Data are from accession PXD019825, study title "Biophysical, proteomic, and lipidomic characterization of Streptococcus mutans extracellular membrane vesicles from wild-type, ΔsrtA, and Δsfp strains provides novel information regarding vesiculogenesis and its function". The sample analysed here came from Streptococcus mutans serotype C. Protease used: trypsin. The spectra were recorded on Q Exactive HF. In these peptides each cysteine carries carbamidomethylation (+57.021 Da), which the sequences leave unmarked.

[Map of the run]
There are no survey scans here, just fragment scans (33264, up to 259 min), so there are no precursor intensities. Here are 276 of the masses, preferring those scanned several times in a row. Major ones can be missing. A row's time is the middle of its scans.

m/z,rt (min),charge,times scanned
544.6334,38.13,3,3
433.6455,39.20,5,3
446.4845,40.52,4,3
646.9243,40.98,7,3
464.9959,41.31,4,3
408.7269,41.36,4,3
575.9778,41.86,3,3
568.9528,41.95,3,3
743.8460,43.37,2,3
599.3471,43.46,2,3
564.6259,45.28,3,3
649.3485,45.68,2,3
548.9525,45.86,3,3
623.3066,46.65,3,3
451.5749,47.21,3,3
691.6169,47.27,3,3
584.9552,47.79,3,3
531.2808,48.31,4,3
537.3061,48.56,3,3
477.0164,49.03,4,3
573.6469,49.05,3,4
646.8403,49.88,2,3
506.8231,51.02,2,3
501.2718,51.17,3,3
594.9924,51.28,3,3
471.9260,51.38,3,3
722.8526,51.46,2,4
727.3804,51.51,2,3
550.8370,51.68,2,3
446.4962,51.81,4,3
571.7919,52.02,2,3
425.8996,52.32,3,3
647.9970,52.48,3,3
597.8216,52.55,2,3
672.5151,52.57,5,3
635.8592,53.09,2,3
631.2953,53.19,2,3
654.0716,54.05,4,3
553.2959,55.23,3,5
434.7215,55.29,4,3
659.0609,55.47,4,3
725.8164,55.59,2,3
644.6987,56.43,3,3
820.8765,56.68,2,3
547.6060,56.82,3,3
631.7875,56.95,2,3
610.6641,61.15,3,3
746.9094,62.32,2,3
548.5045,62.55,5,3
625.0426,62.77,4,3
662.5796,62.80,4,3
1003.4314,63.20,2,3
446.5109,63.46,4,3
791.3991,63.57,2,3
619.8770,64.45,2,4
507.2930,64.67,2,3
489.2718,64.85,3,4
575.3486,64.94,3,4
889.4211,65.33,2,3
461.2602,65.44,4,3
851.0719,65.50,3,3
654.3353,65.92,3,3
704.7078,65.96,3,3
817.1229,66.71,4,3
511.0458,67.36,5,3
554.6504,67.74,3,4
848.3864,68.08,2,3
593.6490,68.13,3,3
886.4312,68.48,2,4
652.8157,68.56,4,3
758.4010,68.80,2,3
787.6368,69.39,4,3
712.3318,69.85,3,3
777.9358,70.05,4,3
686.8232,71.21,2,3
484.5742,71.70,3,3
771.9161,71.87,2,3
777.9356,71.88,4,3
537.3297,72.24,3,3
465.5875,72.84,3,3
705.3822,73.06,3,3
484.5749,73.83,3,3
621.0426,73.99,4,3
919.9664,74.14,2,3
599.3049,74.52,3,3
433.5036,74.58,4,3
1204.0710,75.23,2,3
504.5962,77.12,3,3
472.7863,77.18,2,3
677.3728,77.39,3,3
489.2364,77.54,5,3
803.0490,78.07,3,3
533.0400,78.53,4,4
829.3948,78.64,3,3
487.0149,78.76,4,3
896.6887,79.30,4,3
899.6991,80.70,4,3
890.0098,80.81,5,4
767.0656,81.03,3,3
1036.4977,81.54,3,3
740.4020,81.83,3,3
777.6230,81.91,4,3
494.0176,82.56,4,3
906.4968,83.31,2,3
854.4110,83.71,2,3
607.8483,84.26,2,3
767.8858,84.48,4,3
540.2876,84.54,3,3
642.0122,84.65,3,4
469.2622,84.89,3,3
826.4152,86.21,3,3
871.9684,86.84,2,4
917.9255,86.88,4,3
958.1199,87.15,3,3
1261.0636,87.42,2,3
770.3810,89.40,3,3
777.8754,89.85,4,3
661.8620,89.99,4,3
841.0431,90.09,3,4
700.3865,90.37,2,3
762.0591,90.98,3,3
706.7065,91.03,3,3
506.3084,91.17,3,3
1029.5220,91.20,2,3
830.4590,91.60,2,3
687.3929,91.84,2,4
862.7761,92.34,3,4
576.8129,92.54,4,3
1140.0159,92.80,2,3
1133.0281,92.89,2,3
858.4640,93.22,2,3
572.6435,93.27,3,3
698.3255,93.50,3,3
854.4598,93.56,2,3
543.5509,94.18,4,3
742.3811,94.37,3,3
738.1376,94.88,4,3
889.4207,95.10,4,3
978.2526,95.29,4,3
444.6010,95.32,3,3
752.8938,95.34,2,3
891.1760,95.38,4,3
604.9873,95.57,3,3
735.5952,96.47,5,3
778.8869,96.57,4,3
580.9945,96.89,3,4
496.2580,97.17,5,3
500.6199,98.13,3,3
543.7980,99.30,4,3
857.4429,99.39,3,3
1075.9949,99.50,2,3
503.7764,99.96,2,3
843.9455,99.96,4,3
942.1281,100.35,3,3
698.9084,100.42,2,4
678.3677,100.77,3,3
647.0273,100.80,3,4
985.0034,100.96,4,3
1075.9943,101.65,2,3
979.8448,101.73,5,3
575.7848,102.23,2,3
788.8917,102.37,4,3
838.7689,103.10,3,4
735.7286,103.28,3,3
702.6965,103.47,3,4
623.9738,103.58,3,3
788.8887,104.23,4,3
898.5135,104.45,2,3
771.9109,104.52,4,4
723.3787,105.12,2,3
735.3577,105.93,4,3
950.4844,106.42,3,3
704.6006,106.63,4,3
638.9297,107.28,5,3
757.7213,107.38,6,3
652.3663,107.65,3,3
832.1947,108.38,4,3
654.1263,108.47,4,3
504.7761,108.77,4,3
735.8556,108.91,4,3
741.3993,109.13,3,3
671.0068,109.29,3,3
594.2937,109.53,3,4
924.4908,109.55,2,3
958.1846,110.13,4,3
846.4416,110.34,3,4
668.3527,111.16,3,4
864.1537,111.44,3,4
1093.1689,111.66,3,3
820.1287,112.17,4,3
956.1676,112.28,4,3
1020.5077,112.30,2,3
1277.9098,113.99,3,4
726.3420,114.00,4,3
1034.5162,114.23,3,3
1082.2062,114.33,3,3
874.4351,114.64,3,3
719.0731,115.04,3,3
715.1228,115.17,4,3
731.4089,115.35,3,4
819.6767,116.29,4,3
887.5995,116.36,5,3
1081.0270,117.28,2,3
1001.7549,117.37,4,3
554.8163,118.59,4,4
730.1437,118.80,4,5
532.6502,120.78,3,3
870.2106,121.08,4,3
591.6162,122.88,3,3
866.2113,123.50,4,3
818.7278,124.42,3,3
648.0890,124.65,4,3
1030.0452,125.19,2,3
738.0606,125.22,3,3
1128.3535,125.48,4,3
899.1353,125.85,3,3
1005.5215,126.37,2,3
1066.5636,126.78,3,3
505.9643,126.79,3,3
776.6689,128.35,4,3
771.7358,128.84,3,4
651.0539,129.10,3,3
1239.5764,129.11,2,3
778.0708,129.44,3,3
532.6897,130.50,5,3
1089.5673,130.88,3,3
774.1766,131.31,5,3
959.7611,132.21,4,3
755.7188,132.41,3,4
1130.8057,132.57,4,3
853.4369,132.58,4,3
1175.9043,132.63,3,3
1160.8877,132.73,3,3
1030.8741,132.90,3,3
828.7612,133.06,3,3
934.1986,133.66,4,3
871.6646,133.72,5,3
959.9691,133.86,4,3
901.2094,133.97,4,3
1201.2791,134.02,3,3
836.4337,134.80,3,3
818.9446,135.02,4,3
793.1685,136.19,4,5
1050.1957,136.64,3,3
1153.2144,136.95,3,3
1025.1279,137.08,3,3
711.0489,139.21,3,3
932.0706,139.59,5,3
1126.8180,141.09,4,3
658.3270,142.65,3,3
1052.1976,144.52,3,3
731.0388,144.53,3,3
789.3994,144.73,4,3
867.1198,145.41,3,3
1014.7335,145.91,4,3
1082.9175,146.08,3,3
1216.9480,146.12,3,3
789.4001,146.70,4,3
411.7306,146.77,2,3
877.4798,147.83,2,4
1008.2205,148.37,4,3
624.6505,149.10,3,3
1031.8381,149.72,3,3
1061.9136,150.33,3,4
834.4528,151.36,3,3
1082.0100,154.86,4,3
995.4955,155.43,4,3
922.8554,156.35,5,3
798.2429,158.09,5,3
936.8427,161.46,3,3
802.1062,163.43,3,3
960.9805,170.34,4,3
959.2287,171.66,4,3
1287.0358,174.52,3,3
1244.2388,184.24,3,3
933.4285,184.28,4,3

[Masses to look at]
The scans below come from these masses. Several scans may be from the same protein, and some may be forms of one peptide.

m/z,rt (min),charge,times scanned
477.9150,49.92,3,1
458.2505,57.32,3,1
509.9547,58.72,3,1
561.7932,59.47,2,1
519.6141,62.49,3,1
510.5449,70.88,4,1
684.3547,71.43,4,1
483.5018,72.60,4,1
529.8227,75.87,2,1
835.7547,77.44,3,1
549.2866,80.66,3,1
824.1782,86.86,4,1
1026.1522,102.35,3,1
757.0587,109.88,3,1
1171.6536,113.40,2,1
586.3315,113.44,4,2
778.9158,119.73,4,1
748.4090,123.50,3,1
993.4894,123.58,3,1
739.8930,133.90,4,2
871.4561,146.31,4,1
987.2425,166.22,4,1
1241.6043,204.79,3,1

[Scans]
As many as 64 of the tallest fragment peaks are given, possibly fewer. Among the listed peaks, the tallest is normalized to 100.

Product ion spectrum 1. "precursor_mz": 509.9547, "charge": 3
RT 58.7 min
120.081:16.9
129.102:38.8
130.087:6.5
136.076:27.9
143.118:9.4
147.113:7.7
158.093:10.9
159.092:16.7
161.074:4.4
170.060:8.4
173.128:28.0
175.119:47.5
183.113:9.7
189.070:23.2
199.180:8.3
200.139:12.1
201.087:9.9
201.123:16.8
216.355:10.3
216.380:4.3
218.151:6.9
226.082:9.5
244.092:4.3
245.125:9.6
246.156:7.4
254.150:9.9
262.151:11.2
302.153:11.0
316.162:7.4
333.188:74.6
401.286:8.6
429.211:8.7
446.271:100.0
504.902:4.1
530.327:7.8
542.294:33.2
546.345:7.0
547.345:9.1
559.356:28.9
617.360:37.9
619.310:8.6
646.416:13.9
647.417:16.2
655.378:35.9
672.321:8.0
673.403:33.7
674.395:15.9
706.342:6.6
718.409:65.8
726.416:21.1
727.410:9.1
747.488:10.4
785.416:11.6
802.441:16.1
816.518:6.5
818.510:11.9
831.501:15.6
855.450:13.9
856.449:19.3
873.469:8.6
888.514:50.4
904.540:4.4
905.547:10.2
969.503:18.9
Proposed peptide: KQGDLLAENLIASR (confidence 0.99)
What each peak is: 120.081 (b2-H2O++), 158.093 (y1-NH3), 175.119 (y1), 201.087 (int AE), 226.082 (int EN-H2O), 244.092 (int EN), 245.125 (y2-NH3), 262.151 (y2), 316.162 (y3-NH3), 333.188 (y3), 429.211 (b4), 446.271 (y4), 542.294 (b5), 559.356 (y5), 655.378 (b6), 673.403 (y6), 726.416 (b7), 785.416 (y7-NH3), 802.441 (y7), 855.450 (b8), 856.449 (y8-NH3), 873.469 (y8), 969.503 (b9)

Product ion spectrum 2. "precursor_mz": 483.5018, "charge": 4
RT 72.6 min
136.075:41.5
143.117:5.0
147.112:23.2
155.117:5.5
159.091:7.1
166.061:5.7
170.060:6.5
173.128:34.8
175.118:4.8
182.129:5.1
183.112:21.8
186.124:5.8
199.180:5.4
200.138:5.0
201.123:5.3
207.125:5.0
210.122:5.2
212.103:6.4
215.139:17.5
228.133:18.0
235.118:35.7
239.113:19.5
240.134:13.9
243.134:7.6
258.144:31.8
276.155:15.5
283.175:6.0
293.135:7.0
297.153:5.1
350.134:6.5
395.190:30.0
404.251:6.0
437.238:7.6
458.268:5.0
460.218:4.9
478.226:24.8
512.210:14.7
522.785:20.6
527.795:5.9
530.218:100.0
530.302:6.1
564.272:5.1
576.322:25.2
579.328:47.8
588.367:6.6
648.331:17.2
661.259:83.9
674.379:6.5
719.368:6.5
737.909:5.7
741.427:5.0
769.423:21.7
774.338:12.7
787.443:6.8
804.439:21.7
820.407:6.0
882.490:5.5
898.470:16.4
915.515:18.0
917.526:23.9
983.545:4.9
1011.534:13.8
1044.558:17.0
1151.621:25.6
Proposed peptide: EREDMIIEQIREIEK (confidence 0.99)
What each peak is: 147.112 (y1), 258.144 (y2-H2O), 276.155 (y2), 458.268 (y7++), 512.210 (b4-H2O), 522.785 (y8++), 530.218 (b4), 579.328 (y9++), 661.259 (b5), 674.379 (y5), 774.338 (b6), 915.515 (y7), 1044.558 (y8)
Apparently also in the isolation window: KGEYLGATVQVIPHITDALKEK (5+, m/z 482.87): 186.124 (b2), 404.251 (y3), 478.226 (b4), 588.367 (y5), 648.331 (b6), 719.368 (b7), 804.439 (y7), 917.526 (y8)

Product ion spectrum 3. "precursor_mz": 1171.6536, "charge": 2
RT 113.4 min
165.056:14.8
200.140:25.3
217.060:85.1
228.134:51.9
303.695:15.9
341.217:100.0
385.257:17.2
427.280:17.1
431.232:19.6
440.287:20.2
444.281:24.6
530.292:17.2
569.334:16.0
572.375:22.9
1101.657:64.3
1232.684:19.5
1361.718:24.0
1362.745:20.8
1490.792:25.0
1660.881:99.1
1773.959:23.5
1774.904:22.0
Proposed peptide: NLLVELGLEEMPAYVVKPSIK (confidence 0.99)
What each peak is: 200.140 (a2), 228.134 (b2), 341.217 (b3), 440.287 (b4), 444.281 (y4), 569.334 (b5), 572.375 (y5), 1101.657 (y10), 1232.684 (y11), 1490.792 (y13), 1660.881 (y15), 1773.959 (y16)

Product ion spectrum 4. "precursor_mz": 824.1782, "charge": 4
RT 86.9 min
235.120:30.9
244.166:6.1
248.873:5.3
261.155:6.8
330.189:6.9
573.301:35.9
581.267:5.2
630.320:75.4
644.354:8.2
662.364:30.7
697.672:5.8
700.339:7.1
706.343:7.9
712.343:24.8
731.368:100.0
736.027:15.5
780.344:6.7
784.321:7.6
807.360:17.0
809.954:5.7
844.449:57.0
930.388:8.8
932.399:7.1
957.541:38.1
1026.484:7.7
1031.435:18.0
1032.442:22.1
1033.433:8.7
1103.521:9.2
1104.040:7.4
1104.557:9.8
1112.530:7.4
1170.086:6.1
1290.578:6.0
Proposed peptide: HPLLSNPIANDLHFEHDTTAILITGPNTGGK (confidence 0.90)
What each peak is: 235.120 (b2), 261.155 (y3), 330.189 (b3-H2O), 573.301 (y6), 630.320 (y7), 644.354 (b6-H2O), 662.364 (b6), 731.368 (y8), 844.449 (y9), 957.541 (y10), 1026.484 (b18++), 1103.521 (b20-H2O++), 1104.040 (b20-NH3++), 1112.530 (b20++)

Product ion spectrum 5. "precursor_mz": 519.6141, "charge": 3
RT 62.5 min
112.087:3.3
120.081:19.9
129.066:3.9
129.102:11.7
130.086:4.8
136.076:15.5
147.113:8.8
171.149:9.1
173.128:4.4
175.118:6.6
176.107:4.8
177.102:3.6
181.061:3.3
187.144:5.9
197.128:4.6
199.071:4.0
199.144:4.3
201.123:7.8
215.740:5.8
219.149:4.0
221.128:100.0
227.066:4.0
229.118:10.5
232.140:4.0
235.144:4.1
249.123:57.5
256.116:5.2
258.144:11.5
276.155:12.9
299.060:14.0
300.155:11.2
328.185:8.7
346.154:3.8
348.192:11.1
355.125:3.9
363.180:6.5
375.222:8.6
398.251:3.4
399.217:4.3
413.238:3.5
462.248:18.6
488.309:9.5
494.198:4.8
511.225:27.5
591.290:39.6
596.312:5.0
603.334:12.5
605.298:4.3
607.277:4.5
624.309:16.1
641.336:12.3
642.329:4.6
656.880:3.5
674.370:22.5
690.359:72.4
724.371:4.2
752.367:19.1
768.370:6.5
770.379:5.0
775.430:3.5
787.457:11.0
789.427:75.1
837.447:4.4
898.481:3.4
Proposed peptide: EDQRLQIADLVEK (confidence 0.99)
What each peak is: 112.087 (R-NH3 immonium), 129.102 (y1-H2O), 130.086 (y1-NH3), 147.113 (y1), 227.066 (b2-H2O), 256.116 (b4-H2O++), 258.144 (y2-H2O), 276.155 (y2), 300.155 (int IAD), 328.185 (int DLV), 355.125 (b3-H2O), 375.222 (y3), 398.251 (int QRL), 413.238 (int IADL), 488.309 (y4), 511.225 (b4-H2O), 603.334 (y5), 624.309 (b5-H2O), 641.336 (b11++), 656.880 (y11++), 674.370 (y6), 752.367 (b6-H2O), 770.379 (b6), 787.457 (y7), 898.481 (y8-NH3)
Apparently also in the isolation window: TFVVEVMGR (2+, m/z 519.28): 175.118 (y1), 232.140 (y2), 249.123 (b2), 348.192 (b3), 363.180 (y3), 462.248 (y4), 591.290 (y5), 690.359 (y6), 789.427 (y7)

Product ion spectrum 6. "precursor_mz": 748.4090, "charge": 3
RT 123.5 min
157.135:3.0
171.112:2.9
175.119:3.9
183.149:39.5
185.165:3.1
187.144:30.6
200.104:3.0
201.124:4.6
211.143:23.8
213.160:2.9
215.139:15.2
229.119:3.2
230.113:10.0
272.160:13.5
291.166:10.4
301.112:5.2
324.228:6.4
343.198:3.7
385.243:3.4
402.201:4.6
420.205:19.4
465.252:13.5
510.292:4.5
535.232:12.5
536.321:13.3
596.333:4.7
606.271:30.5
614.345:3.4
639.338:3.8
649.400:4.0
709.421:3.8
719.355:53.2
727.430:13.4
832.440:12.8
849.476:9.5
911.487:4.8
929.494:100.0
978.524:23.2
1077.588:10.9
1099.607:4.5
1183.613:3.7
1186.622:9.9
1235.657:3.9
Proposed peptide: TLGITQLMAQSGLPILADEGSK (confidence 0.90)
What each peak is: 171.112 (int LG), 183.149 (int LP-CO), 187.144 (a2), 200.104 (int AQ), 211.143 (int LP), 215.139 (b2), 230.113 (int TQ), 272.160 (b3), 291.166 (y3), 324.228 (int LPI), 343.198 (int ITQ), 385.243 (b4), 402.201 (y4-H2O), 420.205 (y4), 465.252 (y9++), 510.292 (int PILAD), 535.232 (y5), 596.333 (b6-H2O), 606.271 (y6), 614.345 (b6), 639.338 (int PILADE), 709.421 (b7-H2O), 719.355 (y7), 727.430 (b7), 832.440 (y8), 911.487 (b9-H2O), 929.494 (y9), 1099.607 (y11), 1183.613 (b12-H2O), 1186.622 (y12)

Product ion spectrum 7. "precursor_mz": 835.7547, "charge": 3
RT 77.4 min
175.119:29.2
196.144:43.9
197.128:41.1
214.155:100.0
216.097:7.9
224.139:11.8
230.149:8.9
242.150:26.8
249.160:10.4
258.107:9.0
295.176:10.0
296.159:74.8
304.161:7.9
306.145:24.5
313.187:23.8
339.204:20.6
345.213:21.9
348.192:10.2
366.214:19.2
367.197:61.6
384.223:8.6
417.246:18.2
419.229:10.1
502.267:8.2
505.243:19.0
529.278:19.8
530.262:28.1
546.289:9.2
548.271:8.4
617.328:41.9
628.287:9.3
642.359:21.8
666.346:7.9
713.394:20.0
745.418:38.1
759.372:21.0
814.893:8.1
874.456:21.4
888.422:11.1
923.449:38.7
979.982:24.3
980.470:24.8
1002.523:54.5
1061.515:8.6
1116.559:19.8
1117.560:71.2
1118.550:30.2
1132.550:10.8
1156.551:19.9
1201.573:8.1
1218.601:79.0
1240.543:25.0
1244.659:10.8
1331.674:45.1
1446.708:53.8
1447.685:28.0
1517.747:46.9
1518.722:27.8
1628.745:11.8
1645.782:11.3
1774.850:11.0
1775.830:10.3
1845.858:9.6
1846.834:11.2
Proposed peptide: QIAAYLAEQADLTDQEKAEIER (confidence 0.99)
What each peak is: 175.119 (y1), 214.155 (a2), 224.139 (b2-H2O), 242.150 (b2), 258.107 (int EQ), 295.176 (b3-H2O), 296.159 (b3-NH3), 304.161 (y2), 306.145 (int AAY), 313.187 (b3), 348.192 (int AYL), 366.214 (b4-H2O), 367.197 (b4-NH3), 384.223 (b4), 417.246 (y3), 419.229 (int IAAY), 529.278 (b5-H2O), 530.262 (b5-NH3), 546.289 (y4), 617.328 (y5), 642.359 (b6-H2O), 666.346 (y11++), 713.394 (b7-H2O), 745.418 (y6), 759.372 (y13++), 814.893 (y14-NH3++), 874.456 (y7), 923.449 (y16++), 979.982 (y17++), 980.470 (b18++), 1002.523 (y8), 1061.515 (y18++), 1117.560 (y9), 1132.550 (y20++), 1156.551 (b11-H2O), 1201.573 (y10-NH3), 1218.601 (y10), 1331.674 (y11), 1446.708 (y12), 1517.747 (y13), 1628.745 (y14-NH3), 1645.782 (y14), 1774.850 (y15), 1845.858 (y16)

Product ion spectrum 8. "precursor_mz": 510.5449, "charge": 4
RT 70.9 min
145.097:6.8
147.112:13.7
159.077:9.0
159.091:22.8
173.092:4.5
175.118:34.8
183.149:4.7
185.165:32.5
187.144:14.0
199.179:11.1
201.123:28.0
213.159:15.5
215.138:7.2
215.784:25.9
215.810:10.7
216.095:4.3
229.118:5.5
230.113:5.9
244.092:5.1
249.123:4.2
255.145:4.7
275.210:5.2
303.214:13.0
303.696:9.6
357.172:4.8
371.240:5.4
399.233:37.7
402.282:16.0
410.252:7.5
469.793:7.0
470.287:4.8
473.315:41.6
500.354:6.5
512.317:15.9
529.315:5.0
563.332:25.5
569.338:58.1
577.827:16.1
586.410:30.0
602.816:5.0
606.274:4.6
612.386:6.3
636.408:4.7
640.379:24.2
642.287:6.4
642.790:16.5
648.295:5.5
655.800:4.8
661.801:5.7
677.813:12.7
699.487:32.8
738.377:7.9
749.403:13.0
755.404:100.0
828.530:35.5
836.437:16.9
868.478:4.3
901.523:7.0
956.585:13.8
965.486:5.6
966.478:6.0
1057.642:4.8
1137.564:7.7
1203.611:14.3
Proposed peptide: RLELGADLNTQELLAVKR (confidence 0.99)
What each peak is: 175.118 (y1), 201.123 (int DL-CO), 229.118 (int DL), 230.113 (int TQ), 244.092 (int GAD), 303.214 (y2), 371.240 (a3), 399.233 (b3), 402.282 (y3), 469.793 (y8-H2O++), 470.287 (y8-NH3++), 473.315 (y4), 512.317 (b4), 529.315 (y9++), 569.338 (b5), 577.827 (y10-NH3++), 586.410 (y5), 612.386 (a6), 640.379 (b6), 699.487 (y6), 738.377 (b7-NH3), 755.404 (b7), 828.530 (y7), 868.478 (b8), 956.585 (y8), 1057.642 (y9)

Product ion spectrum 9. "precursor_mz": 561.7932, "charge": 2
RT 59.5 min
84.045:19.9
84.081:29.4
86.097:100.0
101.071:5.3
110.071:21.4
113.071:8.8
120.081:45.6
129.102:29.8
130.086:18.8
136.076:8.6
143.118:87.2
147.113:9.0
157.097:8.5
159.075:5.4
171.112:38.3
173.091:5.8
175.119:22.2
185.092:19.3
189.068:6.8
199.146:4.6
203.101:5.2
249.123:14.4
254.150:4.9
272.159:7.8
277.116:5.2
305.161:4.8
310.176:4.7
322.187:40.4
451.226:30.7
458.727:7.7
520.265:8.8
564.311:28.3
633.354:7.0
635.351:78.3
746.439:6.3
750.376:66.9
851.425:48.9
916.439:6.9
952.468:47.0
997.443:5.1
Proposed peptide: GLTTDAIEFR (confidence 0.99)
What each peak is: 84.045 (E-H2O immonium), 86.097 (L/I immonium), 120.081 (F immonium), 143.118 (a2), 171.112 (b2), 175.119 (y1), 185.092 (int TT-H2O), 203.101 (int TT), 249.123 (int EF-CO), 254.150 (b3-H2O), 272.159 (b3), 277.116 (int EF), 305.161 (y2-NH3), 322.187 (y2), 451.226 (y3), 564.311 (y4), 635.351 (y5), 750.376 (y6), 851.425 (y7), 952.468 (y8)

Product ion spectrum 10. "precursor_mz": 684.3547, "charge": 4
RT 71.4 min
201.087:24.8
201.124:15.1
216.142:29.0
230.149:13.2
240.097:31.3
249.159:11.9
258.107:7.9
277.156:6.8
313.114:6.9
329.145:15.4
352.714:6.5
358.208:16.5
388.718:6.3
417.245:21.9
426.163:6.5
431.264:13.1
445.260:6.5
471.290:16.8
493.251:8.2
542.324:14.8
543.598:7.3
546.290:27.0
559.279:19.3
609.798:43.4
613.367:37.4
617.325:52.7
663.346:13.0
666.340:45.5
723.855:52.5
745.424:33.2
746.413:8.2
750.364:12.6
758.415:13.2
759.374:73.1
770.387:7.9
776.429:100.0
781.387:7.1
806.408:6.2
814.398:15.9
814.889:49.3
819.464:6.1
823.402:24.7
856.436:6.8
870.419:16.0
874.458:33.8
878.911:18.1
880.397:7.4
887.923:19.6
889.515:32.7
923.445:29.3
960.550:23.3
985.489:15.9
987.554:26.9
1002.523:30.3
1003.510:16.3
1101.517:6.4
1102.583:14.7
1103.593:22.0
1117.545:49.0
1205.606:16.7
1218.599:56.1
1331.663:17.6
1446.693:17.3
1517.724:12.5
Against scan 7, this peptide measures about 229.15 Da heavier. Shared peaks include that scan's y9, y10, y11, y11++, y12, y13, y13++ and y16++. Moved by the same mass: scan 7's b2 to 471.290 (b4 here), b3 to 542.324 (b5 here), b4 to 613.367 (b6 here).
Proposed peptide: TKQIAAYLAEQADLTDQEKAEIER (confidence 0.99)
What each peak is: 201.087 (int AE), 230.149 (b2), 240.097 (int EQ-H2O), 249.159 (int YL-CO), 258.107 (int EQ), 277.156 (int YL), 329.145 (int AEQ), 358.208 (b3), 388.718 (b7++), 417.245 (y3), 445.260 (b8++), 471.290 (b4), 493.251 (y8-NH3++), 542.324 (b5), 546.290 (y4), 559.279 (y9++), 609.798 (y10++), 613.367 (b6), 617.325 (y5), 666.340 (y11++), 723.855 (y12++), 745.424 (y6), 750.364 (y13-H2O++), 758.415 (b7-H2O), 759.374 (y13++), 776.429 (b7), 814.398 (y14-H2O++), 814.889 (y14-NH3++), 823.402 (y14++), 856.436 (y7-H2O), 874.458 (y7), 878.911 (y15-H2O++), 887.923 (y15++), 889.515 (b8), 923.445 (y16++), 960.550 (b9), 985.489 (y8-NH3), 1002.523 (y8), 1117.545 (y9), 1218.599 (y10), 1331.663 (y11), 1446.693 (y12), 1517.724 (y13)

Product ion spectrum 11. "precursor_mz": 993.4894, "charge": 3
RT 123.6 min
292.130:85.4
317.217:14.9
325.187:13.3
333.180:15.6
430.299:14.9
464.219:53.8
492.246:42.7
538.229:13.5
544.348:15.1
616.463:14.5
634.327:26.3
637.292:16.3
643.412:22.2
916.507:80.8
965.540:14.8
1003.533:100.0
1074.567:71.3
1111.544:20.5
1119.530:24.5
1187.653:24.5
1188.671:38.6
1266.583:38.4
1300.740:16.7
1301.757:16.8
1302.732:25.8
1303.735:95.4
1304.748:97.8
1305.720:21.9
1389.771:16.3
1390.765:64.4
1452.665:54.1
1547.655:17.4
Proposed peptide: GAYVTYETDSDFNTILLASGSEVNLAVK picked at isotope +1 (confidence 0.90)
What each peak is: 292.130 (b3), 317.217 (y3), 430.299 (y4), 492.246 (b5), 544.348 (y5), 637.292 (b6-H2O), 643.412 (y6), 916.507 (y9), 1003.533 (y10), 1074.567 (y11), 1187.653 (y12), 1300.740 (y13)

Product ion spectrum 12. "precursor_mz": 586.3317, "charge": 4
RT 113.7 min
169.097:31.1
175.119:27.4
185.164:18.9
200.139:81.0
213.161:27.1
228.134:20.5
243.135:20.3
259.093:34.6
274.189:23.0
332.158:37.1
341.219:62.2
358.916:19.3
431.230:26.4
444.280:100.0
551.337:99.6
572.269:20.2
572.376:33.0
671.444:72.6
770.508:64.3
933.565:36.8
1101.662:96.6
The same neutral mass as scan 3, in a different charge state and at about the same time. Shared peaks include scan 3's b2, b3, y4, y5 and y10.
Proposed peptide: NLLVELGLEEMPAYVVKPSIK (confidence 0.90)
What each peak is: 169.097 (int PA), 185.164 (int LV-CO), 200.139 (a2), 213.161 (int LV), 228.134 (b2), 243.135 (int EL), 259.093 (int EE), 332.158 (int PAY), 341.219 (b3), 431.230 (int PAYV), 444.280 (y4), 551.337 (y10++), 572.376 (y5), 671.444 (y6), 770.508 (y7), 933.565 (y8), 1101.662 (y10)

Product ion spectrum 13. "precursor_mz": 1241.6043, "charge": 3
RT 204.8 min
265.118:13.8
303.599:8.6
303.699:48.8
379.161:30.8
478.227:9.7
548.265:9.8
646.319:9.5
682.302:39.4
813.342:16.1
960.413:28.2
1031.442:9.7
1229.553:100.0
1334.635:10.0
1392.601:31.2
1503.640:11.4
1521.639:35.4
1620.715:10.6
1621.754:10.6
Proposed peptide: TYNVSVEIDEALLSEVLNLVEYPTAFMGSFDEK (confidence 0.90)
What each peak is: 265.118 (b2), 379.161 (b3), 478.227 (b4), 646.319 (b6-H2O), 682.302 (y6), 813.342 (y7), 960.413 (y8), 1031.442 (y9), 1229.553 (y11), 1334.635 (b12), 1392.601 (y12), 1503.640 (y13-H2O), 1521.639 (y13), 1620.715 (y14)

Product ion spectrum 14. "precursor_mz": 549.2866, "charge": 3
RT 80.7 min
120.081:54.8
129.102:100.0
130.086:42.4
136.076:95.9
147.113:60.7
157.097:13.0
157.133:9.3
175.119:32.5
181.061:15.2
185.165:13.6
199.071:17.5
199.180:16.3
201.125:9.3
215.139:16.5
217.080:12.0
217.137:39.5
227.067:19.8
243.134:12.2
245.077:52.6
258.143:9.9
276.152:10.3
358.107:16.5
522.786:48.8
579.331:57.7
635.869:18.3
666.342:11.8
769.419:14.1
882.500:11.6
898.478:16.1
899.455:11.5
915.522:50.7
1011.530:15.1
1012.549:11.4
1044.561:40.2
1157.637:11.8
Compared with scan 2, this peptide measures about 285.14 Da lighter. Shared peaks include that scan's y1, y2, y7, y8, y8++ and y9++. Moved by the same mass: scan 2's b4 to 245.077 (b2 here).
Proposed peptide: EDMIIEQIREIEK (confidence 0.99)
What each peak is: 129.102 (y1-H2O), 130.086 (y1-NH3), 147.113 (y1), 215.139 (int IE-CO), 217.080 (a2), 227.067 (b2-H2O), 243.134 (int IE), 245.077 (b2), 258.143 (y2-H2O), 276.152 (y2), 358.107 (b3-H2O), 522.786 (y8++), 579.331 (y9++), 635.869 (y10++), 915.522 (y7), 1044.561 (y8), 1157.637 (y9)

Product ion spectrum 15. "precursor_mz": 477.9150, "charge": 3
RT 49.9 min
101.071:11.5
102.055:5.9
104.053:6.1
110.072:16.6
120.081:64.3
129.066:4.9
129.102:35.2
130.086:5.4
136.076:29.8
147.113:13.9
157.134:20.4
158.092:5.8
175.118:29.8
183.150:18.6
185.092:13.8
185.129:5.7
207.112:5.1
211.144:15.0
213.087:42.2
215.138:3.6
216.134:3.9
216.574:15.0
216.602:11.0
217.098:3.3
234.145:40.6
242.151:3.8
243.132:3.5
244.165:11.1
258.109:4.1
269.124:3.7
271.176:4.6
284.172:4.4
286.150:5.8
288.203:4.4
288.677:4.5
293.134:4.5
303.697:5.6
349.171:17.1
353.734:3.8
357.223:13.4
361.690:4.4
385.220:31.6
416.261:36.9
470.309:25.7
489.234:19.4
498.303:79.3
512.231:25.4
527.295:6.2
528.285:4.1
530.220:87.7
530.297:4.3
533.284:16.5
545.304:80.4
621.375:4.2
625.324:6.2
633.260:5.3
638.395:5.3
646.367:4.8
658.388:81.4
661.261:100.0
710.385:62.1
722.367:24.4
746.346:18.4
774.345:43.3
Compared with scan 2, the neutral mass is about 499.25 Da lighter. Recurring here: scan 2's b4, b5 and b6. Shifted by that mass: scan 2's y5 to 175.118 (y1 here), y7 to 416.261 (y3 here), y8 to 545.304 (y4 here).
Proposed peptide: EREDMIIEQIR (confidence 0.99)
What each peak is: 101.071 (Q immonium), 102.055 (a1), 104.053 (M immonium), 158.092 (y1-NH3), 175.118 (y1), 269.124 (b2-NH3), 271.176 (y2-NH3), 286.150 (b2), 288.203 (y2), 416.261 (y3), 527.295 (y4-H2O), 530.220 (b4), 545.304 (y4), 658.388 (y5), 661.261 (b5), 746.346 (a6), 774.345 (b6)

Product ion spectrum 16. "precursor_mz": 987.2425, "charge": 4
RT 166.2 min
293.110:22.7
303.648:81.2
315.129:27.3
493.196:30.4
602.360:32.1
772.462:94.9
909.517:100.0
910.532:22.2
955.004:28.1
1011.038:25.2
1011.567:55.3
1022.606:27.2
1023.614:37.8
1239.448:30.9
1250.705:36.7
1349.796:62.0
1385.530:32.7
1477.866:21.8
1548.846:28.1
Proposed peptide: YEEAMQELDEFIDQALLNNMAQVDIIHGIGTGVIR (confidence 0.90)
What each peak is: 293.110 (b2), 315.129 (int DQA), 493.196 (b4), 602.360 (y6), 772.462 (y8), 909.517 (y9), 1011.038 (y19++), 1022.606 (y10), 1250.705 (y12), 1349.796 (y13), 1385.530 (b11), 1477.866 (y14), 1548.846 (y15)

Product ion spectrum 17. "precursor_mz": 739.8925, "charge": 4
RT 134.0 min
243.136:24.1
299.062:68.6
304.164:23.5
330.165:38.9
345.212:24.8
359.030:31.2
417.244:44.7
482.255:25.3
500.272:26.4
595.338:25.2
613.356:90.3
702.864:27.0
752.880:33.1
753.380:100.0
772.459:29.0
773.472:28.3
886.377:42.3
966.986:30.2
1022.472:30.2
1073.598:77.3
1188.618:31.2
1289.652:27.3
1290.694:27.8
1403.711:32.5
Proposed peptide: LGLSEIIVAEAENLTNTDSDVNKIIER (confidence 0.90)
What each peak is: 304.164 (y2), 330.165 (int LSE), 417.244 (y3), 482.255 (b5-H2O), 500.272 (b5), 595.338 (b6-H2O), 613.356 (b6), 752.880 (y13++), 772.459 (y6), 1073.598 (y9), 1188.618 (y10), 1289.652 (y11), 1403.711 (y12)

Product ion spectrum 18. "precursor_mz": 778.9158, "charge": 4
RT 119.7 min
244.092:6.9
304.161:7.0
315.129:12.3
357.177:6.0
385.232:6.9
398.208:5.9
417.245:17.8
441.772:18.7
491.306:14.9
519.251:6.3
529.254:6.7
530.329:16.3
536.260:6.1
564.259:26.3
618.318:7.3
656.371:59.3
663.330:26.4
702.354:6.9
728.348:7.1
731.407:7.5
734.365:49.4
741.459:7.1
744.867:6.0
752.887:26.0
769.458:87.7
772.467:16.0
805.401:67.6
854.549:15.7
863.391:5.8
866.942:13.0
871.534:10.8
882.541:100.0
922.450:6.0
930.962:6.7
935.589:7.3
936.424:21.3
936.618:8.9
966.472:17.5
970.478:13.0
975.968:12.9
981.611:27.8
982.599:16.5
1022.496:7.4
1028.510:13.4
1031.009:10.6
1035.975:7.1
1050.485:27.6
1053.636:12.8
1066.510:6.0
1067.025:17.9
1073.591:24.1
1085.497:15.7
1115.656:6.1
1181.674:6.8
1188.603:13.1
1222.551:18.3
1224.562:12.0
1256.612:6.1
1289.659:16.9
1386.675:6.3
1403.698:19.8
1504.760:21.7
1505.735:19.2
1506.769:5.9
Against scan 17, this peptide measures about 156.09 Da heavier. Shared peaks include that scan's y2, y3, y6, y9, y10, y11, y12 and y13++. Moved by the same mass: that scan's b5 to 656.371 (b6 here), b6 to 769.458 (b7 here).
Proposed peptide: RLGLSEIIVAEAENLTNTDSDVNKIIER (confidence 0.99)
What each peak is: 244.092 (int EN), 304.161 (y2), 315.129 (int AEN), 357.177 (int ENL), 385.232 (b7++), 417.245 (y3), 441.772 (b8++), 491.306 (b9++), 530.329 (y4), 656.371 (b6), 702.354 (y12++), 741.459 (a7), 752.887 (y13++), 769.458 (b7), 772.467 (y6), 854.549 (a8), 871.534 (y7), 882.541 (b8), 922.450 (y16-NH3++), 930.962 (y16++), 966.472 (y17++), 981.611 (b9), 1022.496 (y18-NH3++), 1031.009 (y18++), 1066.510 (y19++), 1073.591 (y9), 1181.674 (b11), 1188.603 (y10), 1289.659 (y11), 1386.675 (y12-NH3), 1403.698 (y12), 1504.760 (y13)

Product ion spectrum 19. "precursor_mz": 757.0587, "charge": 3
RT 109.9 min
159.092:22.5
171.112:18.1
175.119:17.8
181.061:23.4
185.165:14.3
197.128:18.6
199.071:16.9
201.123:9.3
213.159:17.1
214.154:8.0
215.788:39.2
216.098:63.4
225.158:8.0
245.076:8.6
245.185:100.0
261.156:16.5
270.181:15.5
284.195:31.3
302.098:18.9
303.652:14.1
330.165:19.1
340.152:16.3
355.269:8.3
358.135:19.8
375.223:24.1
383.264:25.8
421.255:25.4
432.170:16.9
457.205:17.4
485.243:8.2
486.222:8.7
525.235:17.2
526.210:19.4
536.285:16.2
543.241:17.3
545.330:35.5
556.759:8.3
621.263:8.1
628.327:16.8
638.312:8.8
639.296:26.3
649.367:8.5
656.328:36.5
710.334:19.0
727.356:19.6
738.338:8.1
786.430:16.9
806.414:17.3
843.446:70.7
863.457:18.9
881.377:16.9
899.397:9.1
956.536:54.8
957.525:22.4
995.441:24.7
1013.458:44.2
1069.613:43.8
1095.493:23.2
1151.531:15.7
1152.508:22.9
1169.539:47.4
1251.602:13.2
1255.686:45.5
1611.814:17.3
Proposed peptide: SQTDIIGNNAWLLGHIDFVR (confidence 0.99)
What each peak is: 159.092 (W immonium), 175.119 (y1), 199.071 (b2-NH3), 216.098 (b2), 284.195 (int IIG), 330.165 (int TDI), 421.255 (y3), 432.170 (b4), 536.285 (y4), 649.367 (y5), 786.430 (y6), 806.414 (y14++), 843.446 (y7), 956.536 (y8), 1069.613 (y9), 1255.686 (y10), 1611.814 (y14)

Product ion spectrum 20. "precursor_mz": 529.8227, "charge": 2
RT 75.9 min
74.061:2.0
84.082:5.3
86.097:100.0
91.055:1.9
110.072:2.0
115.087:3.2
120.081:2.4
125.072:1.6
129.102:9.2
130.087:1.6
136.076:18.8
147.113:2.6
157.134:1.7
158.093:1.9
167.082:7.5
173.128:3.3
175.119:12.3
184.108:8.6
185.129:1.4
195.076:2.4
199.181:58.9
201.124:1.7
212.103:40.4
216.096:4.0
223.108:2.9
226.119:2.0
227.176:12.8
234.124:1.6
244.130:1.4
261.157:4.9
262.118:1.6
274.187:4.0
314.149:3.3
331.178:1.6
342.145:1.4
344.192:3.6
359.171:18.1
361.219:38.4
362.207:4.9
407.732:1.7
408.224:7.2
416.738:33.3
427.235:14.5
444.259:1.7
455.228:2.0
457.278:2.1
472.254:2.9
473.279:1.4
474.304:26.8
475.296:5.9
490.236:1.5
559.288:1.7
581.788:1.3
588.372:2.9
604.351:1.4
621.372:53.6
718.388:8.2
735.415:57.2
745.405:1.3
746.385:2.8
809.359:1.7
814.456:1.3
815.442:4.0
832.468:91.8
Proposed peptide: LLPNFISVR (confidence 0.99)
What each peak is: 86.097 (L/I immonium), 120.081 (F immonium), 158.093 (y1-NH3), 173.128 (int IS-CO), 175.119 (y1), 184.108 (int PN-CO), 199.181 (a2), 201.124 (int IS), 212.103 (int PN), 227.176 (b2), 234.124 (int NF-CO), 262.118 (int NF), 274.187 (y2), 344.192 (y3-NH3), 359.171 (int PNF), 361.219 (y3), 407.732 (y7-H2O++), 408.224 (y7-NH3++), 416.738 (y7++), 457.278 (y4-NH3), 472.254 (int LPNF), 473.279 (y8++), 474.304 (y4), 559.288 (int PNFIS), 604.351 (y5-NH3), 621.372 (y5), 718.388 (y6-NH3), 735.415 (y6), 814.456 (y7-H2O), 815.442 (y7-NH3), 832.468 (y7)

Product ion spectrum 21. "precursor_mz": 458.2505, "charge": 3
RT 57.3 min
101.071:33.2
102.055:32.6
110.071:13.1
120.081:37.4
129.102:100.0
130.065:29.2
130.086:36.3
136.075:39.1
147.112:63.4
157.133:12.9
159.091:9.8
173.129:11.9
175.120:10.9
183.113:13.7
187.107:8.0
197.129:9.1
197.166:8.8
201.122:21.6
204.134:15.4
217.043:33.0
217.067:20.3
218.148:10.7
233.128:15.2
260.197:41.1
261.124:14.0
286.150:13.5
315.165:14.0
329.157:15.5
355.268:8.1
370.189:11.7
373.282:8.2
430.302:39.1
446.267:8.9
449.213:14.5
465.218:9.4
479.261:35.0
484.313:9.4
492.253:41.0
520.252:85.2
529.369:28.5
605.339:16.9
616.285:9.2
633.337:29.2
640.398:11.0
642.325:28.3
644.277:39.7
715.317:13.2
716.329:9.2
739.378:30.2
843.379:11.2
Proposed peptide: DGRWEAQVGLIK picked at isotope +1 (confidence 0.99)
What each peak is: 101.071 (Q immonium), 102.055 (E immonium), 129.102 (y1-H2O), 130.086 (y1-NH3), 147.112 (y1), 159.091 (W immonium), 260.197 (y2), 329.157 (b3), 355.268 (y3-H2O), 373.282 (y3), 430.302 (y4), 529.369 (y5), 616.285 (a5), 640.398 (y6-NH3), 644.277 (b5), 715.317 (b6), 843.379 (b7)

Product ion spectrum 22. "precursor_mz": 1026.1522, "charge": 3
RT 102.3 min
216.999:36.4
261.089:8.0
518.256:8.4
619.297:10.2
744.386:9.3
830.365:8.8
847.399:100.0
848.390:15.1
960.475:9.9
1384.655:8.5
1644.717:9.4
Proposed peptide: QFAHFLQSEQGQMELNDLLPMTNQEK (confidence 0.60); or other (confidence 0.40)
What each peak is: 261.089 (int ME), 518.256 (y4), 619.297 (y5), 744.386 (b6), 830.365 (y7-NH3), 847.399 (y7), 960.475 (y8), 1384.655 (b12-NH3), 1644.717 (b14-NH3)

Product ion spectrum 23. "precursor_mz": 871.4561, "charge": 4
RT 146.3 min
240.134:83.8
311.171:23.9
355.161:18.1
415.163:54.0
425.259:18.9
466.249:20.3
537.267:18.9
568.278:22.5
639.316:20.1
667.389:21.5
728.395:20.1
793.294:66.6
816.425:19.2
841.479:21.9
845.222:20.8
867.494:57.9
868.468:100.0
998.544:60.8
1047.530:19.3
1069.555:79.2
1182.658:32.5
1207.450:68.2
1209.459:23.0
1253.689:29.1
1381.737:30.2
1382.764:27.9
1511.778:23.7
Proposed peptide: ANKDSLVLFDELGAGTDPQEGAALAMSILEHLR picked at isotope +1 (confidence 0.90)
What each peak is: 355.161 (int PQE), 425.259 (y3), 537.267 (y4-NH3), 667.389 (y5), 728.395 (b7), 816.425 (b16++), 841.479 (b8), 867.494 (y7), 868.468 (y16++), 998.544 (y8), 1182.658 (y10), 1253.689 (y11), 1381.737 (y13)

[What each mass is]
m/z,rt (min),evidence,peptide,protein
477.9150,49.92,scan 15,EREDMIIEQIR,glyS
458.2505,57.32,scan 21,DGRWEAQVGLIK picked at isotope +1,mutS2
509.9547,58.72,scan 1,KQGDLLAENLIASR,mutS2
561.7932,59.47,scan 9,GLTTDAIEFR,glyS
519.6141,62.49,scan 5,EDQRLQIADLVEK,glyS
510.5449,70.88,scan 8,RLELGADLNTQELLAVKR,mutS2
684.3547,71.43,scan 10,TKQIAAYLAEQADLTDQEKAEIER,glyS
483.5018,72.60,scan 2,EREDMIIEQIREIEK,glyS
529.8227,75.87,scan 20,LLPNFISVR,glyS
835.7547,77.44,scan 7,QIAAYLAEQADLTDQEKAEIER,glyS
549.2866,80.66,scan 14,EDMIIEQIREIEK,glyS
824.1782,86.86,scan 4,HPLLSNPIANDLHFEHDTTAILITGPNTGGK,mutS2
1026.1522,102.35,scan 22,QFAHFLQSEQGQMELNDLLPMTNQEK (uncertain),"a variant or close relative of mutS2, if the peptide is right"
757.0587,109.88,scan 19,SQTDIIGNNAWLLGHIDFVR,mutS2
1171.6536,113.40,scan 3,NLLVELGLEEMPAYVVKPSIK,glyS
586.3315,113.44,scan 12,NLLVELGLEEMPAYVVKPSIK,glyS
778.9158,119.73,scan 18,RLGLSEIIVAEAENLTNTDSDVNKIIER,mutS2
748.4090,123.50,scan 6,TLGITQLMAQSGLPILADEGSK,mutS2
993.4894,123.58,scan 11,GAYVTYETDSDFNTILLASGSEVNLAVK picked at isotope +1,tkt
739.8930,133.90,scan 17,LGLSEIIVAEAENLTNTDSDVNKIIER,mutS2
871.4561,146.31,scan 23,ANKDSLVLFDELGAGTDPQEGAALAMSILEHLR picked at isotope +1,mutS2
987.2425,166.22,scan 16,YEEAMQELDEFIDQALLNNMAQVDIIHGIGTGVIR,mutS2
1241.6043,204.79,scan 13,TYNVSVEIDEALLSEVLNLVEYPTAFMGSFDEK,glyS

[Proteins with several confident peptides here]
- Scans 1, 4, 6, 8, 16, 17, 18, 19, 21 and 23: 10 peptides of Endonuclease MutS2 (mutS2, Q8DSD1). These scans cover residues 77-94, 175-188, 256-275, 304-334, 340-361, 399-431, 490-517, 651-662 and 708-742 of its 776 residues. Scan 22 may belong here too.
- Scans 2, 3, 5, 7, 9, 10, 12, 13, 14, 15 and 20: 10 peptides of Glycine--tRNA ligase beta subunit (glyS, Q8CWY5). These scans cover residues 4-24, 98-107, 217-264, 293-301, 332-344 and 364-387 of its 679 residues.